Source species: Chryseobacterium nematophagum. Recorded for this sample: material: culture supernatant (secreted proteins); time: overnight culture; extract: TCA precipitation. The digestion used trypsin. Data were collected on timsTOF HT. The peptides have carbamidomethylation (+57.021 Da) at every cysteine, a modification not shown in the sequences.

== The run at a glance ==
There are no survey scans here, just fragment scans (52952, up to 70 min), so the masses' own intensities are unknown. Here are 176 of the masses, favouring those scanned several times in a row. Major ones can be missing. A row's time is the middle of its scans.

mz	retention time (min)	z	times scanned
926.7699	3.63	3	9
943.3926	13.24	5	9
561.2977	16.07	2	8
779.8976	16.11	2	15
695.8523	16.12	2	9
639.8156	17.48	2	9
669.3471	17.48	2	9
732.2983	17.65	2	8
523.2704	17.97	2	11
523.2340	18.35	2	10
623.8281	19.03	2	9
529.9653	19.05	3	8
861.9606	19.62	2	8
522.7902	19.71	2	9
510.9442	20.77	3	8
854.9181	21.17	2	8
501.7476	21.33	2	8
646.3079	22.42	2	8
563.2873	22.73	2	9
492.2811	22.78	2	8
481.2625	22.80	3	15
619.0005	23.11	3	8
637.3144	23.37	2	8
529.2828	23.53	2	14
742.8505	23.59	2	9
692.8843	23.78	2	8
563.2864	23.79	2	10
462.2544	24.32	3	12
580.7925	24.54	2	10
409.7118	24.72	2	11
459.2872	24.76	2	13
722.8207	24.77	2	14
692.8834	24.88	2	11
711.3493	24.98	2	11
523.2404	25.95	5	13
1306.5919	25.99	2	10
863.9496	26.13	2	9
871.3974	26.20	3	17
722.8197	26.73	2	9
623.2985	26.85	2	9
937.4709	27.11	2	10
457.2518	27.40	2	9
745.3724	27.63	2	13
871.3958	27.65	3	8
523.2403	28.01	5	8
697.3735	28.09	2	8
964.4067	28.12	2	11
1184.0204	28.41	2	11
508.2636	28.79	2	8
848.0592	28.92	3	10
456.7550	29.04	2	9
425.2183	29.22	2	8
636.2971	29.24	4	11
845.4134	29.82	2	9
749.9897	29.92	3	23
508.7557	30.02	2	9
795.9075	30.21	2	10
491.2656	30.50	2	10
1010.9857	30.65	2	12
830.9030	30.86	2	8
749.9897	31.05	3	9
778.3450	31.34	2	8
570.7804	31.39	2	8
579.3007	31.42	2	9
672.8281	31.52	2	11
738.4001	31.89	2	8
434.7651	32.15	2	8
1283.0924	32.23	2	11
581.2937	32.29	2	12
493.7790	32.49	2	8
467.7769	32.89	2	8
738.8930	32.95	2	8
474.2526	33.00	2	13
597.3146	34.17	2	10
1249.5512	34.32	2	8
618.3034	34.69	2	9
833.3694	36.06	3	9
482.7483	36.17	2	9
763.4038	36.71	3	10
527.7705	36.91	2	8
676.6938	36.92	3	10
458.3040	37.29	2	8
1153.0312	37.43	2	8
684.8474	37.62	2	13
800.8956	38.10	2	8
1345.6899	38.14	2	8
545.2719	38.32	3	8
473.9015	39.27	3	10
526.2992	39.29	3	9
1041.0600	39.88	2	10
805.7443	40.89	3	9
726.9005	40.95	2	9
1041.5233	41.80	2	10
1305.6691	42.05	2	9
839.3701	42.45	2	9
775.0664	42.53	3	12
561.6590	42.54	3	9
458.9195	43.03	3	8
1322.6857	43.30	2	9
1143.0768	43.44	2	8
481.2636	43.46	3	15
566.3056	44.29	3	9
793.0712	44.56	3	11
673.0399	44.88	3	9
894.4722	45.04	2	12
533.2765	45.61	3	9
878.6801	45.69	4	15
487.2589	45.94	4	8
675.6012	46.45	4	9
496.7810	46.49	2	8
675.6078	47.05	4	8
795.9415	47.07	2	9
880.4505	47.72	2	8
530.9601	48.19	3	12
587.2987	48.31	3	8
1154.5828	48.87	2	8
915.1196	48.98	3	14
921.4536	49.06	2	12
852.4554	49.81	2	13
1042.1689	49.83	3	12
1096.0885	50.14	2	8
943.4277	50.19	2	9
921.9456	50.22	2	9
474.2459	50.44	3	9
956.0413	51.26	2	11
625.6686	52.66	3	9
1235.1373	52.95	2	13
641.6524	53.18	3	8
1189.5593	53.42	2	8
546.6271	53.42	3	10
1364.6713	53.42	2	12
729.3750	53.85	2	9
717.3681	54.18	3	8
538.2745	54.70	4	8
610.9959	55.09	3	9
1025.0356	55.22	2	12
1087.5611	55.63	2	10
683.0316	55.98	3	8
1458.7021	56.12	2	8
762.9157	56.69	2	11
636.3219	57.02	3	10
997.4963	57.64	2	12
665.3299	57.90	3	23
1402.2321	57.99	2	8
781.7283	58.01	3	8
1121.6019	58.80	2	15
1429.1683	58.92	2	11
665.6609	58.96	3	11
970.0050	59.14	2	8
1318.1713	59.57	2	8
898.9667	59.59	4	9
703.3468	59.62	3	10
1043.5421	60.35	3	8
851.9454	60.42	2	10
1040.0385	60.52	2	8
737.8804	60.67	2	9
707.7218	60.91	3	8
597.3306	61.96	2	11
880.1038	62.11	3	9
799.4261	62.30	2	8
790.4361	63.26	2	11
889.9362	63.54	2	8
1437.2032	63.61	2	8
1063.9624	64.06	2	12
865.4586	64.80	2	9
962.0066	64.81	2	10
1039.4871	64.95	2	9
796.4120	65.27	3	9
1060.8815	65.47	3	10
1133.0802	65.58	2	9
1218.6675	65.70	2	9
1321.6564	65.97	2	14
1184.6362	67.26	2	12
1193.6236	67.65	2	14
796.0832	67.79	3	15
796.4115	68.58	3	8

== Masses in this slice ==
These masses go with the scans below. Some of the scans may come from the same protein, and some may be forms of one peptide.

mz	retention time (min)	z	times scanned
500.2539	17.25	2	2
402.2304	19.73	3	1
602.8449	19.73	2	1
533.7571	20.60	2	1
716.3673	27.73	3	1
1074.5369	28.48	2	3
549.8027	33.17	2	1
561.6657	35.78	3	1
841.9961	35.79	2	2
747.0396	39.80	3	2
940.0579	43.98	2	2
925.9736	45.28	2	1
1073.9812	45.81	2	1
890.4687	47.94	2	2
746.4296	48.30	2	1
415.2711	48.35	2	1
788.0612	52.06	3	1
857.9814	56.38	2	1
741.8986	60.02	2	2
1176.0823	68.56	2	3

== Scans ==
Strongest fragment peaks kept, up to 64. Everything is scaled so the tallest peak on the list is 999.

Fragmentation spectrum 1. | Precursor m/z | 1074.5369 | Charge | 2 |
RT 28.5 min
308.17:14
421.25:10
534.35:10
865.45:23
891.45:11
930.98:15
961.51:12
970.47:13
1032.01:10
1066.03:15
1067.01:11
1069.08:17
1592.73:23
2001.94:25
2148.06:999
Ranking:
- AHVLISSSTQ(deam)EERDNLYGK (0.70)
- AHVLISSSTQEERDN(deam)LYGK (0.05)
- another sequence or form (0.25)
Protein: NAD-dependent epimerase/dehydratase family protein (D1632_06615, A0A3M7L951), if the peptide is right
Labelled peaks, assuming the first: 865.45 y7+, 970.47 y17++, 308.17 b3+, 421.25 b4+, 534.35 b5+, 891.45 b16++, 2001.94 b18+, 1066.03 p-NH3++, 2148.06 p+

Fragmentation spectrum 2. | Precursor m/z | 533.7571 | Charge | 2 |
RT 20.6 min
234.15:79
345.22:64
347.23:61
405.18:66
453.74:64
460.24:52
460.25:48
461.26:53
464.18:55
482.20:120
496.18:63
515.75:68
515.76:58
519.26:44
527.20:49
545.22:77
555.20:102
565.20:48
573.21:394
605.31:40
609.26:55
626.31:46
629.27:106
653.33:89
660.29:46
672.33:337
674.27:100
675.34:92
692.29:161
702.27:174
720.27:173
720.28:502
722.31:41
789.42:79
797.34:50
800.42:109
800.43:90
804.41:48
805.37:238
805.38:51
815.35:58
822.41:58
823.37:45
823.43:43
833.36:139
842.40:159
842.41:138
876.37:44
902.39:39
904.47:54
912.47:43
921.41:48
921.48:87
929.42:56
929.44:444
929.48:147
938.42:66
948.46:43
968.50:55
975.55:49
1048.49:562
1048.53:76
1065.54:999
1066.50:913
Ranking:
- HSTSCFISK (0.99)
Protein: Bacillithiol system redox-active protein YtxJ (ytxJ, A0A3M7THN8)
Labelled peaks: 234.15 y2+, 347.23 y3+, 842.41 y7+, 929.44 y8+, 573.21 b5+, 720.28 b6+, 833.36 b7+, 555.20 b5-H2O+, 702.27 b6-H2O+, 815.35 b7-H2O+, 902.39 b8-H2O+, 545.22 a5+, 692.29 a6+, 805.37 a7+, 1066.50 p+

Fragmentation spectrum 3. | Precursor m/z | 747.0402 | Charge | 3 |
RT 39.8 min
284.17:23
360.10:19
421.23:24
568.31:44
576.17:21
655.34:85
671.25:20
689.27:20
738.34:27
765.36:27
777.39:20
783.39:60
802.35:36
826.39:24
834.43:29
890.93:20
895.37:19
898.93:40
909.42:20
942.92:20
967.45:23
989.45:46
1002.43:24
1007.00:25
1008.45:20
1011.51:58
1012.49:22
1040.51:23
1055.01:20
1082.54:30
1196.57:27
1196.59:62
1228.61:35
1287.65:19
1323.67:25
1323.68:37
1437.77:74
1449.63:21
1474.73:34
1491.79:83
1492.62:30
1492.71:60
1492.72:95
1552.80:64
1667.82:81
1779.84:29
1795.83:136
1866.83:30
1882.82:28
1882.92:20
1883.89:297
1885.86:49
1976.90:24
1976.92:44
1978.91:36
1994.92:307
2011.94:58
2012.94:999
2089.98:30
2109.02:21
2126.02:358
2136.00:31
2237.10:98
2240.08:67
Ranking:
- IIESEDDLKNAIDQSFHHK (0.99)
Protein: Bacillithiol system redox-active protein YtxJ (ytxJ, A0A3M7THN8)
Labelled peaks: 284.17 y2+, 421.23 y3+, 568.31 y4+, 655.34 y5+, 783.39 y6+, 1011.51 y8+, 1082.54 y9+, 1196.59 y10+, 1437.77 y12+, 1552.80 y13+, 1667.82 y14+, 834.43 y14++, 898.93 y15++, 1883.89 y16+, 2012.94 y17+, 2126.02 y18+, 802.35 b7+, 1228.61 b11+, 1779.84 y15-NH3+, 1994.92 y17-H2O+, 2109.02 y18-NH3+, 1055.01 y18-NH3++, 1323.68 b12-H2O+

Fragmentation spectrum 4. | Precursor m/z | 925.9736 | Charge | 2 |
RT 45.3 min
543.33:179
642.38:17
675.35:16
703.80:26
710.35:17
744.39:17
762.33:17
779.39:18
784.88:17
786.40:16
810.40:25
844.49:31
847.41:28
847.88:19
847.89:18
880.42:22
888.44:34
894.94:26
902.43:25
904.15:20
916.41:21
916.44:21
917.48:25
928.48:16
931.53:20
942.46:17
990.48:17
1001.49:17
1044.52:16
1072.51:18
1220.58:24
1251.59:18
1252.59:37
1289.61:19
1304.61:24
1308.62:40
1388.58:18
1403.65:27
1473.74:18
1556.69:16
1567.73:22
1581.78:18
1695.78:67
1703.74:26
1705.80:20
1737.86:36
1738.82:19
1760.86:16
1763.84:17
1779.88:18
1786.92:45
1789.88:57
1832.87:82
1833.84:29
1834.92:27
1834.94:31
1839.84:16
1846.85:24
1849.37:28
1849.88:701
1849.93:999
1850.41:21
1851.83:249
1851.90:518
Ranking:
- LGIGGQCSFSTTVPGITR (0.90)
Protein: NAD-dependent epimerase/dehydratase family protein (D1632_06615, A0A3M7L951)
Labelled peaks: 543.33 y5+, 642.38 y6+, 844.49 y8+, 931.53 y9+, 1567.73 y15+, 1737.86 y17+, 1308.62 b13+, 902.43 b9-H2O+

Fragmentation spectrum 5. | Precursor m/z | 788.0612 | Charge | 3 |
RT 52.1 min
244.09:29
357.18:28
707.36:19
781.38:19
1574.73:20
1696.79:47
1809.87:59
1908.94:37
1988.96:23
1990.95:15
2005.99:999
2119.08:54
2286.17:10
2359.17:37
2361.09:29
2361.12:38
Ranking:
- GGEIPVLNNQFEHNLFNTYR (0.90)
Protein: NAD-dependent epimerase/dehydratase family protein (D1632_06615, A0A3M7L951)
Labelled peaks: 1696.79 y13+, 1908.94 y15+, 2005.99 y16+, 2119.08 y17+, 244.09 b3+, 357.18 b4+, 1988.96 y16-NH3+

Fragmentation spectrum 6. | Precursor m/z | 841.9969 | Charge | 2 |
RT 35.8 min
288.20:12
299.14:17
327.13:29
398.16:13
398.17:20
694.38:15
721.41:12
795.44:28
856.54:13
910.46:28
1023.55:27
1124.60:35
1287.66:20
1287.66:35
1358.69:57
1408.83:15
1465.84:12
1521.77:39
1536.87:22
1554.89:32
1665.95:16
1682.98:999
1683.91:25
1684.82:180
Ranking:
- KLIIEDDRVLGGVGAK (0.90)
Protein: Isoaspartyl peptidase (D1632_12060, A0A3M7L8L9)
Labelled peaks: 856.54 y9+, 721.41 y14++, 1554.89 y15+, 1408.83 b13+, 1465.84 b14+, 1536.87 b15+, 1682.98 p+
Probable co-eluting peptide: YYAYTIDTYKDIR, 2+, precursor 842.92. Ions: 327.13 b2+, 398.17 b3+, 795.44 y6+, 910.46 y7+, 1023.55 y8+, 1124.60 y9+, 1287.66 y10+, 1358.69 y11+, 1521.77 y12+

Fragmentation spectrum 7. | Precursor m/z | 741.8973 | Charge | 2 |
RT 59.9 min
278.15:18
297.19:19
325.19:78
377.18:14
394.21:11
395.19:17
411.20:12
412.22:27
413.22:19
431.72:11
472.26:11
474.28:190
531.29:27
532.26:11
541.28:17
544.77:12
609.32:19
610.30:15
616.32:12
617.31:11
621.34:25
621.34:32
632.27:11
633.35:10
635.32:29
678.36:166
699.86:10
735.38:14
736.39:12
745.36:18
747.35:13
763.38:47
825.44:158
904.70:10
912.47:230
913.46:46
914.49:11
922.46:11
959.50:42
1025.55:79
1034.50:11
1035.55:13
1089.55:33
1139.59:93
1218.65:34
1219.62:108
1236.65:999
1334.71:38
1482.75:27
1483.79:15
Ranking:
- FVPNISFGFPVMK (0.99)
Protein: Ribulose-phosphate 3-epimerase (rpe, A0A3M7LD02)
Labelled peaks: 278.15 y2+, 474.28 y4+, 621.34 y5+, 678.36 y6+, 825.44 y7+, 413.22 y7++, 912.47 y8+, 1025.55 y9+, 1139.59 y10+, 1236.65 y11+, 1218.65 y11-H2O+, 1219.62 y11-NH3+, 1089.55 b10-NH3+, 325.19 internal PNI, 412.22 internal PNIS

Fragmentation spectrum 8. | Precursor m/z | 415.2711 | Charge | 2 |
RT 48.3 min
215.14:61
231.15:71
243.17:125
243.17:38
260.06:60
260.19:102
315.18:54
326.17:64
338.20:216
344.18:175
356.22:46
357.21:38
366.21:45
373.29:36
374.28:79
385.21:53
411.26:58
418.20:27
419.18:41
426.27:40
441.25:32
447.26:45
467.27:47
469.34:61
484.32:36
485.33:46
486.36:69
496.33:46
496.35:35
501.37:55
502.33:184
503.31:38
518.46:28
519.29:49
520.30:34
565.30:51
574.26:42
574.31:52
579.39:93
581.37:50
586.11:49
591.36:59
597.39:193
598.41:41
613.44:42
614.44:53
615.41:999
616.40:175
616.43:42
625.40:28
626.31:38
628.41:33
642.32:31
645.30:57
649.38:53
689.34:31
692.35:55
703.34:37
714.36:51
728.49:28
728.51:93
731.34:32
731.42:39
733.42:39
Ranking:
- TIELLKI (0.90)
Protein: Ribulose-phosphate 3-epimerase (rpe, A0A3M7LD02)
Labelled peaks: 260.19 y2+, 373.29 y3+, 486.36 y4+, 615.41 y5+, 728.49 y6+, 215.14 b2+, 344.18 b3+, 243.17 y2-NH3+, 469.34 y4-NH3+, 597.39 y5-H2O+, 326.17 b3-H2O+

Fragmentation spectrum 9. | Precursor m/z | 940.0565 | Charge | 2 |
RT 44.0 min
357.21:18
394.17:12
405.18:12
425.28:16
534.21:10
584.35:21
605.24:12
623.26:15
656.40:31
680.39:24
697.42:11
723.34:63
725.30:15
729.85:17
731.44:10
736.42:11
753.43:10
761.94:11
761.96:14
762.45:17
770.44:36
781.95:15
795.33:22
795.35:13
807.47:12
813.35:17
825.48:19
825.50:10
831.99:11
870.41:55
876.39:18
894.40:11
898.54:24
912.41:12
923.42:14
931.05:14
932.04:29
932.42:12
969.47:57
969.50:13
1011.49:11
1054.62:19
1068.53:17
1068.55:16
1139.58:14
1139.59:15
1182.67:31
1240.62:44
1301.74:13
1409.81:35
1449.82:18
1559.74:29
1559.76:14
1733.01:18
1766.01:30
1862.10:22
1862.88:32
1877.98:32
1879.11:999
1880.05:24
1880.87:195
Ranking:
- LSGVINIQGVKNPIEVAK (0.99)
Protein: Isoaspartyl peptidase (D1632_12060, A0A3M7L8L9)
Labelled peaks: 656.40 y6+, 770.44 y7+, 898.54 y8+, 1054.62 y10+, 1182.67 y11+, 1409.81 y13+, 761.96 y14++, 1766.01 y17+, 357.21 b4+, 584.35 b6+, 697.42 b7+, 825.48 b8+, 781.95 b15++, 1733.01 b17+, 753.43 y14-NH3++, 680.39 b7-NH3+, 807.47 b8-H2O+, 931.05 p-H2O++, 1879.11 p+, 762.45 y14++ isotope
Probable co-eluting peptide: ASYTSMTAVVFSDDMKK, 2+, precursor 940.94. Ions: 723.34 y6+, 813.35 b8+, 870.41 y7+, 912.41 b9+, 969.47 y8+, 1011.49 b10+, 1139.58 y10+, 1240.62 y11+, 1559.74 y14+

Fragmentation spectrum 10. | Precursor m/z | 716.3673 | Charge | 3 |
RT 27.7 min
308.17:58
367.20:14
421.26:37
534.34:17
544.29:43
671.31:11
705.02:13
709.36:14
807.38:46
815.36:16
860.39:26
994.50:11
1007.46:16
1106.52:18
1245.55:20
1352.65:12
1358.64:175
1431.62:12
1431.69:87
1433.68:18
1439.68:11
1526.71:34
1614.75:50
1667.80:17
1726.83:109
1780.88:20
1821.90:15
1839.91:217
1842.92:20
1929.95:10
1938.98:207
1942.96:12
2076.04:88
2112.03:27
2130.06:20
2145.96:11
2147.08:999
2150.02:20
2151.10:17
Ranking:
- AHVLISSSTQEERDNLYGK (0.99)
Protein: NAD-dependent epimerase/dehydratase family protein (D1632_06615, A0A3M7L951)
Labelled peaks: 367.20 y3+, 709.36 y6+, 994.50 y8+, 1352.65 y11+, 1439.68 y12+, 1526.71 y13+, 807.38 y14++, 1726.83 y15+, 1839.91 y16+, 1938.98 y17+, 2076.04 y18+, 308.17 b3+, 421.26 b4+, 534.34 b5+, 1667.80 b15+, 1780.88 b16+, 1821.90 y16-H2O+, 2147.08 p+

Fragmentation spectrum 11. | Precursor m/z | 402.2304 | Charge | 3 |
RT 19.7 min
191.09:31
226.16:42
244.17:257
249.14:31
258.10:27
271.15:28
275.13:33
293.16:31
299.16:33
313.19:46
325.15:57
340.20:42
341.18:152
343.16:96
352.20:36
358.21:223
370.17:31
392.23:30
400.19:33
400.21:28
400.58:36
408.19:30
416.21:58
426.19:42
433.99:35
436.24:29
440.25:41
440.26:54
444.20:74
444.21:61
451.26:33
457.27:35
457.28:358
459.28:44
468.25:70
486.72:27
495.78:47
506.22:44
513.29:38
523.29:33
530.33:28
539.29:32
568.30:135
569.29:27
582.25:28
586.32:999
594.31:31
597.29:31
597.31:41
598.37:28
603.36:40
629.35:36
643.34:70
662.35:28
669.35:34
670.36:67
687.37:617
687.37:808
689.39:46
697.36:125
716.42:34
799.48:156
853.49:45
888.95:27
Ranking:
- TIHHIQSLGAK (0.75)
- another sequence or form (0.25)
Protein: Ribulose-phosphate 3-epimerase (rpe, A0A3M7LD02), if the peptide is right
Labelled peaks: 716.42 y7+, 853.49 y8+, 495.78 y9++, 352.20 b3+, 457.28 y5-H2O+, 586.32 y6-NH3+

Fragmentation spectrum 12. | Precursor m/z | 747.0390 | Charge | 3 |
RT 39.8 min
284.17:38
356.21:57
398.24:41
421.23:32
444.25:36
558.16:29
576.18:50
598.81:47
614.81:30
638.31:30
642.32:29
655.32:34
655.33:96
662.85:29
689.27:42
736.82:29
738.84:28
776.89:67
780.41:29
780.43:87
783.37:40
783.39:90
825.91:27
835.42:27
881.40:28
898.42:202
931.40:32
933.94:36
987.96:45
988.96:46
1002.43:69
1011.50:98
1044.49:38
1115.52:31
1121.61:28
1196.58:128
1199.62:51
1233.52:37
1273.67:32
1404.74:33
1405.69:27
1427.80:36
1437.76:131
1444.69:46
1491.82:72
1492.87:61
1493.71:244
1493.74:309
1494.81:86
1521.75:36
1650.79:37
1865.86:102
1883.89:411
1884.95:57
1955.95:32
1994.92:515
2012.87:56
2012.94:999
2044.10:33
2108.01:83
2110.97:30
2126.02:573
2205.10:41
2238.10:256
The same precursor as scan 3 and at about the same time. The peaks in common include that scan's y5+, y6+, y8+, y10+, y12+, y16+, y17+ and y18+.
Ranking:
- IIESEDDLKNAIDQSFHHK (0.99)
Protein: Bacillithiol system redox-active protein YtxJ (ytxJ, A0A3M7THN8)
Labelled peaks: 284.17 y2+, 421.23 y3+, 655.33 y5+, 783.39 y6+, 898.42 y7+, 1011.50 y8+, 1196.58 y10+, 662.85 y11++, 1437.76 y12+, 776.89 y13++, 1883.89 y16+, 2012.94 y17+, 2126.02 y18+, 356.21 b3+, 614.81 b11++, 1955.95 b17+, 638.31 y5-NH3+, 881.40 y7-NH3+, 1650.79 y14-NH3+, 825.91 y14-NH3++, 1865.86 y16-H2O+, 933.94 y16-NH3++, 1994.92 y17-H2O+, 2108.01 y18-H2O+

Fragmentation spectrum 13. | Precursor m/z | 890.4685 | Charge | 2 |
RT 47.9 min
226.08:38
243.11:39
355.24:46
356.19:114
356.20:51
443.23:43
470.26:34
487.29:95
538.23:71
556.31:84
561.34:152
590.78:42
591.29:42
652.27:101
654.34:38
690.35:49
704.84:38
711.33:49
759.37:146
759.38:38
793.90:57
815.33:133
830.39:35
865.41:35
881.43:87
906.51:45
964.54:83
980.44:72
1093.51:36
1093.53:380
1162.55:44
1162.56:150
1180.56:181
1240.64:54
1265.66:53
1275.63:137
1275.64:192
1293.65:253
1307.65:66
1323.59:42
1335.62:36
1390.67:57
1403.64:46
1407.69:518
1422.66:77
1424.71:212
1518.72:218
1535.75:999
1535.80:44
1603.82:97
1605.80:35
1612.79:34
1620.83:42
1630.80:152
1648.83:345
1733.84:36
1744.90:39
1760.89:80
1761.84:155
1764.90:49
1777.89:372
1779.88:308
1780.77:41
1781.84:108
Ranking:
- VINNASHEDISINQIL (0.99)
Protein: Bacillithiol system redox-active protein YtxJ (ytxJ, A0A3M7THN8)
Labelled peaks: 487.29 y4+, 865.41 b8+, 980.44 b9+, 1093.53 b10+, 1180.56 b11+, 590.78 b11++, 1293.65 b12+, 1407.69 b13+, 1535.75 b14+, 1648.83 b15+, 355.24 y3-H2O+, 470.26 y4-NH3+, 1162.55 b11-H2O+, 1275.63 b12-H2O+, 1390.67 b13-NH3+, 1518.72 b14-NH3+, 759.37 b14-H2O++, 1265.66 a12+, 1620.83 a15+, 591.29 b11++ isotope

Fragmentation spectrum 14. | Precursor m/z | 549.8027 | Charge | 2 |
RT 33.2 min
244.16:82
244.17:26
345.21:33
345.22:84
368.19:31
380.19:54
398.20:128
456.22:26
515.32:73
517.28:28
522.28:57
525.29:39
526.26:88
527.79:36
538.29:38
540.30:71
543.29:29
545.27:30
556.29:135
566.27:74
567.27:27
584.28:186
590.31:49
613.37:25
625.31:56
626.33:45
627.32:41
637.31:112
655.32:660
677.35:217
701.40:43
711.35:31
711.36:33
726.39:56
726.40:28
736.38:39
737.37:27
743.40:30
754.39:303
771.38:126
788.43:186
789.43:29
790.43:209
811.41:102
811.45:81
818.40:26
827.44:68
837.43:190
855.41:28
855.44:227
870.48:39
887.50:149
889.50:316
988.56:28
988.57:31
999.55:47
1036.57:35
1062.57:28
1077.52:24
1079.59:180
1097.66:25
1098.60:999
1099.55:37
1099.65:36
Ranking: unknown

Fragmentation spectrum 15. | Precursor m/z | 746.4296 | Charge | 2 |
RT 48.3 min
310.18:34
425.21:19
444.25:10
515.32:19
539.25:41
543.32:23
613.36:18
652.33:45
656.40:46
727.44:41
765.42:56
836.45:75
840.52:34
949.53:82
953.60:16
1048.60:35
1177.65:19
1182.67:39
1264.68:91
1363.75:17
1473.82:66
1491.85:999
Ranking:
- KVSEVLALLNDYK (0.99)
Protein: NAD-dependent epimerase/dehydratase family protein (D1632_06615, A0A3M7L951)
Labelled peaks: 310.18 y2+, 425.21 y3+, 539.25 y4+, 652.33 y5+, 765.42 y6+, 836.45 y7+, 949.53 y8+, 1048.60 y9+, 1177.65 y10+, 1264.68 y11+, 1363.75 y12+, 444.25 b4+, 543.32 b5+, 656.40 b6+, 727.44 b7+, 840.52 b8+, 953.60 b9+, 1182.67 b11+, 515.32 a5+, 1491.85 p+

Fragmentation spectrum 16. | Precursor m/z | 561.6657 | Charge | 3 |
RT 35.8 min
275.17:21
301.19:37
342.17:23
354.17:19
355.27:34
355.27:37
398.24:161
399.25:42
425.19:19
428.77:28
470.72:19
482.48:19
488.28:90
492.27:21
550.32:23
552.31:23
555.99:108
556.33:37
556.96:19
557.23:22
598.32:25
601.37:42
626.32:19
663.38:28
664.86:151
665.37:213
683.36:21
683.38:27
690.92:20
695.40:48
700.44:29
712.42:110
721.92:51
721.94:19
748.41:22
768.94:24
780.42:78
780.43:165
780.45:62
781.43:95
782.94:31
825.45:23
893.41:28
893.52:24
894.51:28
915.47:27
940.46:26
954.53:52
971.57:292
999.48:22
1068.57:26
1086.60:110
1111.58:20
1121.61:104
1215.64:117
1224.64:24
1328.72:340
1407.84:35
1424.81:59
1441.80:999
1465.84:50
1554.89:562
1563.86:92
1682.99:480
Ranking:
- KLIIEDDRVLGGVGAK (0.99)
Protein: Isoaspartyl peptidase (D1632_12060, A0A3M7L8L9)
Labelled peaks: 275.17 y3+, 488.28 y6+, 601.37 y7+, 301.19 y7++, 700.44 y8+, 428.77 y9++, 971.57 y10+, 1086.60 y11+, 1215.64 y12+, 1328.72 y13+, 664.86 y13++, 1441.80 y14+, 1554.89 y15+, 355.27 b3+, 712.42 b6+, 492.27 b8++, 1465.84 b14+, 768.94 b15++, 954.53 y10-NH3+, 1068.57 y11-H2O+, 695.40 b6-NH3+, 555.99 p-NH3+++, 1682.99 p+, 665.37 y13++ isotope

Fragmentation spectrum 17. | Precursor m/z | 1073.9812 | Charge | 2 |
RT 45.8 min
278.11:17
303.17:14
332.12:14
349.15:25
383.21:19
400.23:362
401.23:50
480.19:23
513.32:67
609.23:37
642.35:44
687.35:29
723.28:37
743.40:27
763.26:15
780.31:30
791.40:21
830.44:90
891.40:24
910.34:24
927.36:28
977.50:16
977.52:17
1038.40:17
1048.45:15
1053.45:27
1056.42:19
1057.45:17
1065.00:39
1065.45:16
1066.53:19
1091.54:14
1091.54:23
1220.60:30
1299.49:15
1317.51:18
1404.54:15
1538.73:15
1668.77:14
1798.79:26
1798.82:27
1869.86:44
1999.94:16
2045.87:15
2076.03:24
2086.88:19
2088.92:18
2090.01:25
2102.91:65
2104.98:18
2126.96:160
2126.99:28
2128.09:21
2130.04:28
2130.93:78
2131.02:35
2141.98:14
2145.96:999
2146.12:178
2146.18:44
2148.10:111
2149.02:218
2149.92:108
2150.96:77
Ranking:
- NYAMENGFENFSTEIPQR (0.99)
Protein: Isoaspartyl peptidase (D1632_12060, A0A3M7L8L9)
Labelled peaks: 400.23 y3+, 513.32 y4+, 642.35 y5+, 743.40 y6+, 830.44 y7+, 977.50 y8+, 1091.54 y9+, 1220.60 y10+, 1538.73 y13+, 1798.82 y15+, 1869.86 y16+, 278.11 b2+, 349.15 b3+, 480.19 b4+, 609.23 b5+, 723.28 b6+, 780.31 b7+, 927.36 b8+, 1056.42 b9+, 1317.51 b11+, 1404.54 b12+, 383.21 y3-NH3+, 891.40 y15-NH3++, 332.12 b3-NH3+, 763.26 b7-NH3+, 910.34 b8-NH3+, 1038.40 b9-H2O+, 1299.49 b11-H2O+, 1065.45 p-NH3++

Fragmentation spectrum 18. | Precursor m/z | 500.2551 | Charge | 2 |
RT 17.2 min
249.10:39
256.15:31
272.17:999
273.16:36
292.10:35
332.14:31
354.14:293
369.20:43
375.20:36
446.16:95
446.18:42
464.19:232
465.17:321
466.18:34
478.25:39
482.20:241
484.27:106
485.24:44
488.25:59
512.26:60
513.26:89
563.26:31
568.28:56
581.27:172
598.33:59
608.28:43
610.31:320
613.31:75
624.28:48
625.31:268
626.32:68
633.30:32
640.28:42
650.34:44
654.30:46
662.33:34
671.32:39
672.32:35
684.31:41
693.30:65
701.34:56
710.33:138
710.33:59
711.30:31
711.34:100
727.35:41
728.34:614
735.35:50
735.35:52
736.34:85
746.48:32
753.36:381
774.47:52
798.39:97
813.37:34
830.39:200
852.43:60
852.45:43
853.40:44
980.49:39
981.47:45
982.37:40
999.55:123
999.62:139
Ranking:
- FVQHTDPR (0.99)
Protein: NAD-dependent epimerase/dehydratase family protein (D1632_06615, A0A3M7L951)
Labelled peaks: 272.17 y2+, 488.25 y4+, 625.31 y5+, 753.36 y6+, 852.43 y7+, 375.20 b3+, 512.26 b4+, 613.31 b5+, 728.34 b6+, 608.28 y5-NH3+, 735.35 y6-H2O+, 736.34 y6-NH3+, 710.33 b6-H2O+, 711.30 b6-NH3+, 484.27 a4+, 354.14 internal HTD, 482.20 internal QHTD, 711.34 b6-H2O+ isotope

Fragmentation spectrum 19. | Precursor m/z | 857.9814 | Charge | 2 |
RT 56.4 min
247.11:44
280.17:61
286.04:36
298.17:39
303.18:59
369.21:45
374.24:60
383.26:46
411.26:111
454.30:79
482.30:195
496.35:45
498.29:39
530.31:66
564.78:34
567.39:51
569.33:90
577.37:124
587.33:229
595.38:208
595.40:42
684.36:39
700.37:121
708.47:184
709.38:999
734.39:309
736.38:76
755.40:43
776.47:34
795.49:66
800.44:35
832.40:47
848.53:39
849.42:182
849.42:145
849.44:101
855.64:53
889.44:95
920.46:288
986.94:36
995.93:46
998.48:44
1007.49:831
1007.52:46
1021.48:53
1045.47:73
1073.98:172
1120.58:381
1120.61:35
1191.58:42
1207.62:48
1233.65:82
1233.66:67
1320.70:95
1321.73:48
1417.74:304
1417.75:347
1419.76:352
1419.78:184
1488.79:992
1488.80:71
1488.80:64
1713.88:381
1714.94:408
Ranking:
- LIAPSLLSADFGNLQR (0.99)
Protein: Ribulose-phosphate 3-epimerase (rpe, A0A3M7LD02)
Labelled peaks: 303.18 y2+, 530.31 y4+, 587.33 y5+, 734.39 y6+, 849.42 y7+, 920.46 y8+, 1007.49 y9+, 1120.58 y10+, 1233.65 y11+, 1320.70 y12+, 1417.75 y13+, 709.38 y13++, 1488.79 y14+, 482.30 b5+, 595.38 b6+, 708.47 b7+, 795.49 b8+, 832.40 y7-NH3+, 700.37 y13-H2O++, 736.38 y14-NH3++, 577.37 b6-H2O+, 848.53 b9-H2O+, 454.30 a5+, 1714.94 p+, 369.21 internal IAPS, 411.26 internal PSLL, 498.29 internal PSLLS

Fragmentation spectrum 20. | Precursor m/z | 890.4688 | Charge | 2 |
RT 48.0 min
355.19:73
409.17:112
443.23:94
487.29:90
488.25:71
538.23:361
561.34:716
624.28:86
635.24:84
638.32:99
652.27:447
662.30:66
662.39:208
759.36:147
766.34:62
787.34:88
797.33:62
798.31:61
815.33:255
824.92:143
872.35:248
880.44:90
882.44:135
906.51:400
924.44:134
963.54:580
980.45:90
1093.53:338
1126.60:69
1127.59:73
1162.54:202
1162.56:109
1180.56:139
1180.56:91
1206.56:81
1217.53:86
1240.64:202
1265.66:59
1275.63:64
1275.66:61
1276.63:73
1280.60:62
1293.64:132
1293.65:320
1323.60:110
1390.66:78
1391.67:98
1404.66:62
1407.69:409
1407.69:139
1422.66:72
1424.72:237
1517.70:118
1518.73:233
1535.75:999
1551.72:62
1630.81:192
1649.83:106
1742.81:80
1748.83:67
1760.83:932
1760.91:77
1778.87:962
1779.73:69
The same precursor as scan 13 and at about the same time. Recurring here: that scan's b9+, b10+, b11+, b12+, b13+, b14+ and y4+.
Ranking:
- VINNASHEDISINQIL (0.90)
Protein: Bacillithiol system redox-active protein YtxJ (ytxJ, A0A3M7THN8)
Labelled peaks: 487.29 y4+, 980.45 b9+, 1093.53 b10+, 1180.56 b11+, 1293.64 b12+, 1407.69 b13+, 1535.75 b14+, 824.92 b15++, 1162.54 b11-H2O+, 1275.63 b12-H2O+, 1276.63 b12-NH3+, 638.32 b12-H2O++, 1390.66 b13-NH3+, 1518.73 b14-NH3+, 759.36 b14-H2O++, 1630.81 b15-H2O+, 1265.66 a12+, 443.23 internal SINQ, 1391.67 b13-NH3+ isotope

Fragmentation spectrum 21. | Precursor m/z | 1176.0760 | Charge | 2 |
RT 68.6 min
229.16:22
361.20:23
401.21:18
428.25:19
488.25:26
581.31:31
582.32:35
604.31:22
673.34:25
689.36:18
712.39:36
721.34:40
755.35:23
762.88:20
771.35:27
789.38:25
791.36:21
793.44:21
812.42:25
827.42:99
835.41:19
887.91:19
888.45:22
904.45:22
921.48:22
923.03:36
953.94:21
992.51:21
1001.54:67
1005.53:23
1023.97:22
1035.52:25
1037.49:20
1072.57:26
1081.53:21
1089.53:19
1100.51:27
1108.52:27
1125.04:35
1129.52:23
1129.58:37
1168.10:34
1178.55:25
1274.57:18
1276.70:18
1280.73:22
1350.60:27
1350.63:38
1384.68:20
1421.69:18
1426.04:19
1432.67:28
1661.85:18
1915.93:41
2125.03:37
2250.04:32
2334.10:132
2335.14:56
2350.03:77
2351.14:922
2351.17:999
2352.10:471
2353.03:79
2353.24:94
Ranking:
- LFDAGADVLVAGNAVFSSESPER (0.90)
Protein: Ribulose-phosphate 3-epimerase (rpe, A0A3M7LD02)
Labelled peaks: 401.21 y3+, 488.25 y4+, 791.36 y7+, 1037.49 y9+, 1108.52 y10+, 1350.63 y13+, 1661.85 y16+, 789.38 b8+, 1001.54 b10+, 1072.57 b11+, 1129.58 b12+, 1432.67 y14-NH3+, 2351.17 p+

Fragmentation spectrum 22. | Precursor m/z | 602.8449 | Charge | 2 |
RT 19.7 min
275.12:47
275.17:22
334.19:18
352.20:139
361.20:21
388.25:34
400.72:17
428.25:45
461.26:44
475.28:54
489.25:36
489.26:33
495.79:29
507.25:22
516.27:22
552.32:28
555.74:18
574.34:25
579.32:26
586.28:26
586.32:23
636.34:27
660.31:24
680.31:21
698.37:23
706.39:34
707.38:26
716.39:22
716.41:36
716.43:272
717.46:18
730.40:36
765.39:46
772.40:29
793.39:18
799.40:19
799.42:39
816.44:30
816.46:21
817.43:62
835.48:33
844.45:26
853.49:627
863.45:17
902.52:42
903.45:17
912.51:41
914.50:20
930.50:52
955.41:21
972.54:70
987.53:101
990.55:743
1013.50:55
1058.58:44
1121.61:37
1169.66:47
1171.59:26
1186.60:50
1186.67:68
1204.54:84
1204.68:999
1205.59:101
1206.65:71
Ranking:
- TIHHIQSLGAK (0.99)
Protein: Ribulose-phosphate 3-epimerase (rpe, A0A3M7LD02)
Labelled peaks: 275.17 y3+, 388.25 y4+, 475.28 y5+, 716.43 y7+, 853.49 y8+, 990.55 y9+, 552.32 y10++, 352.20 b3+, 489.25 b4+, 730.40 b6+, 817.43 b7+, 930.50 b8+, 987.53 b9+, 1058.58 b10+, 586.32 y6-NH3+, 835.48 y8-H2O+, 972.54 y9-H2O+, 334.19 b3-H2O+, 799.42 b7-H2O+, 912.51 b8-H2O+, 461.26 a4+, 902.52 a8+, 1204.68 p+, 275.12 internal HH, 516.27 internal HHIQ

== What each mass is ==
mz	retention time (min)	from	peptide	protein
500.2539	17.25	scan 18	FVQHTDPR	NAD-dependent epimerase/dehydratase family protein (A0A3M7L951)
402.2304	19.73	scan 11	TIHHIQSLGAK (uncertain)	rpe, if the peptide is right
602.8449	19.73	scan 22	TIHHIQSLGAK	rpe
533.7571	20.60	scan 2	HSTSCFISK	ytxJ
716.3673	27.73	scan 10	AHVLISSSTQEERDNLYGK	NAD-dependent epimerase/dehydratase family protein (A0A3M7L951)
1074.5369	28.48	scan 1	AHVLISSSTQ(deam)EERDNLYGK (uncertain)	NAD-dependent epimerase/dehydratase family protein (A0A3M7L951), if the peptide is right
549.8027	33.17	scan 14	unlabelled	-
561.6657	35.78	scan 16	KLIIEDDRVLGGVGAK	Isoaspartyl peptidase (A0A3M7L8L9)
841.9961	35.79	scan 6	KLIIEDDRVLGGVGAK	Isoaspartyl peptidase (A0A3M7L8L9)
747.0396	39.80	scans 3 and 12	IIESEDDLKNAIDQSFHHK	ytxJ
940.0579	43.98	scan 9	LSGVINIQGVKNPIEVAK	Isoaspartyl peptidase (A0A3M7L8L9)
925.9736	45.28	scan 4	LGIGGQCSFSTTVPGITR	NAD-dependent epimerase/dehydratase family protein (A0A3M7L951)
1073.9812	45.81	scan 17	NYAMENGFENFSTEIPQR	Isoaspartyl peptidase (A0A3M7L8L9)
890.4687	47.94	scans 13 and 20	VINNASHEDISINQIL	ytxJ
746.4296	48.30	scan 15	KVSEVLALLNDYK	NAD-dependent epimerase/dehydratase family protein (A0A3M7L951)
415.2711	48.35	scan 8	TIELLKI	rpe
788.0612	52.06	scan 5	GGEIPVLNNQFEHNLFNTYR	NAD-dependent epimerase/dehydratase family protein (A0A3M7L951)
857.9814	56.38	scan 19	LIAPSLLSADFGNLQR	rpe
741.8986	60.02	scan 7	FVPNISFGFPVMK	rpe
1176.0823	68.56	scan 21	LFDAGADVLVAGNAVFSSESPER	rpe

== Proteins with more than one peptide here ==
- Scans 2, 3, 12, 13 and 20: 3 peptides of Bacillithiol system redox-active protein YtxJ (ytxJ, A0A3M7THN8). These scans cover residues 23-41, 47-55 and 110-125 of its 125 residues.
- Scans 4, 5, 10, 15 and 18: 5 peptides of NAD-dependent epimerase/dehydratase family protein (D1632_06615, A0A3M7L951). These scans cover residues 96-114, 210-222, 228-247, 260-267 and 276-293 of its 377 residues. Scan 1 may belong here too.
- Scans 6, 9, 16 and 17: 3 peptides of Isoaspartyl peptidase (D1632_12060, A0A3M7L8L9). These scans cover residues 88-139 of its 280 residues.
- Scans 7, 8, 19, 21 and 22: 5 peptides of Ribulose-phosphate 3-epimerase (rpe, A0A3M7LD02). These scans cover residues 5-20, 42-54, 101-111 and 187-216 of its 216 residues. Scan 11 may belong here too.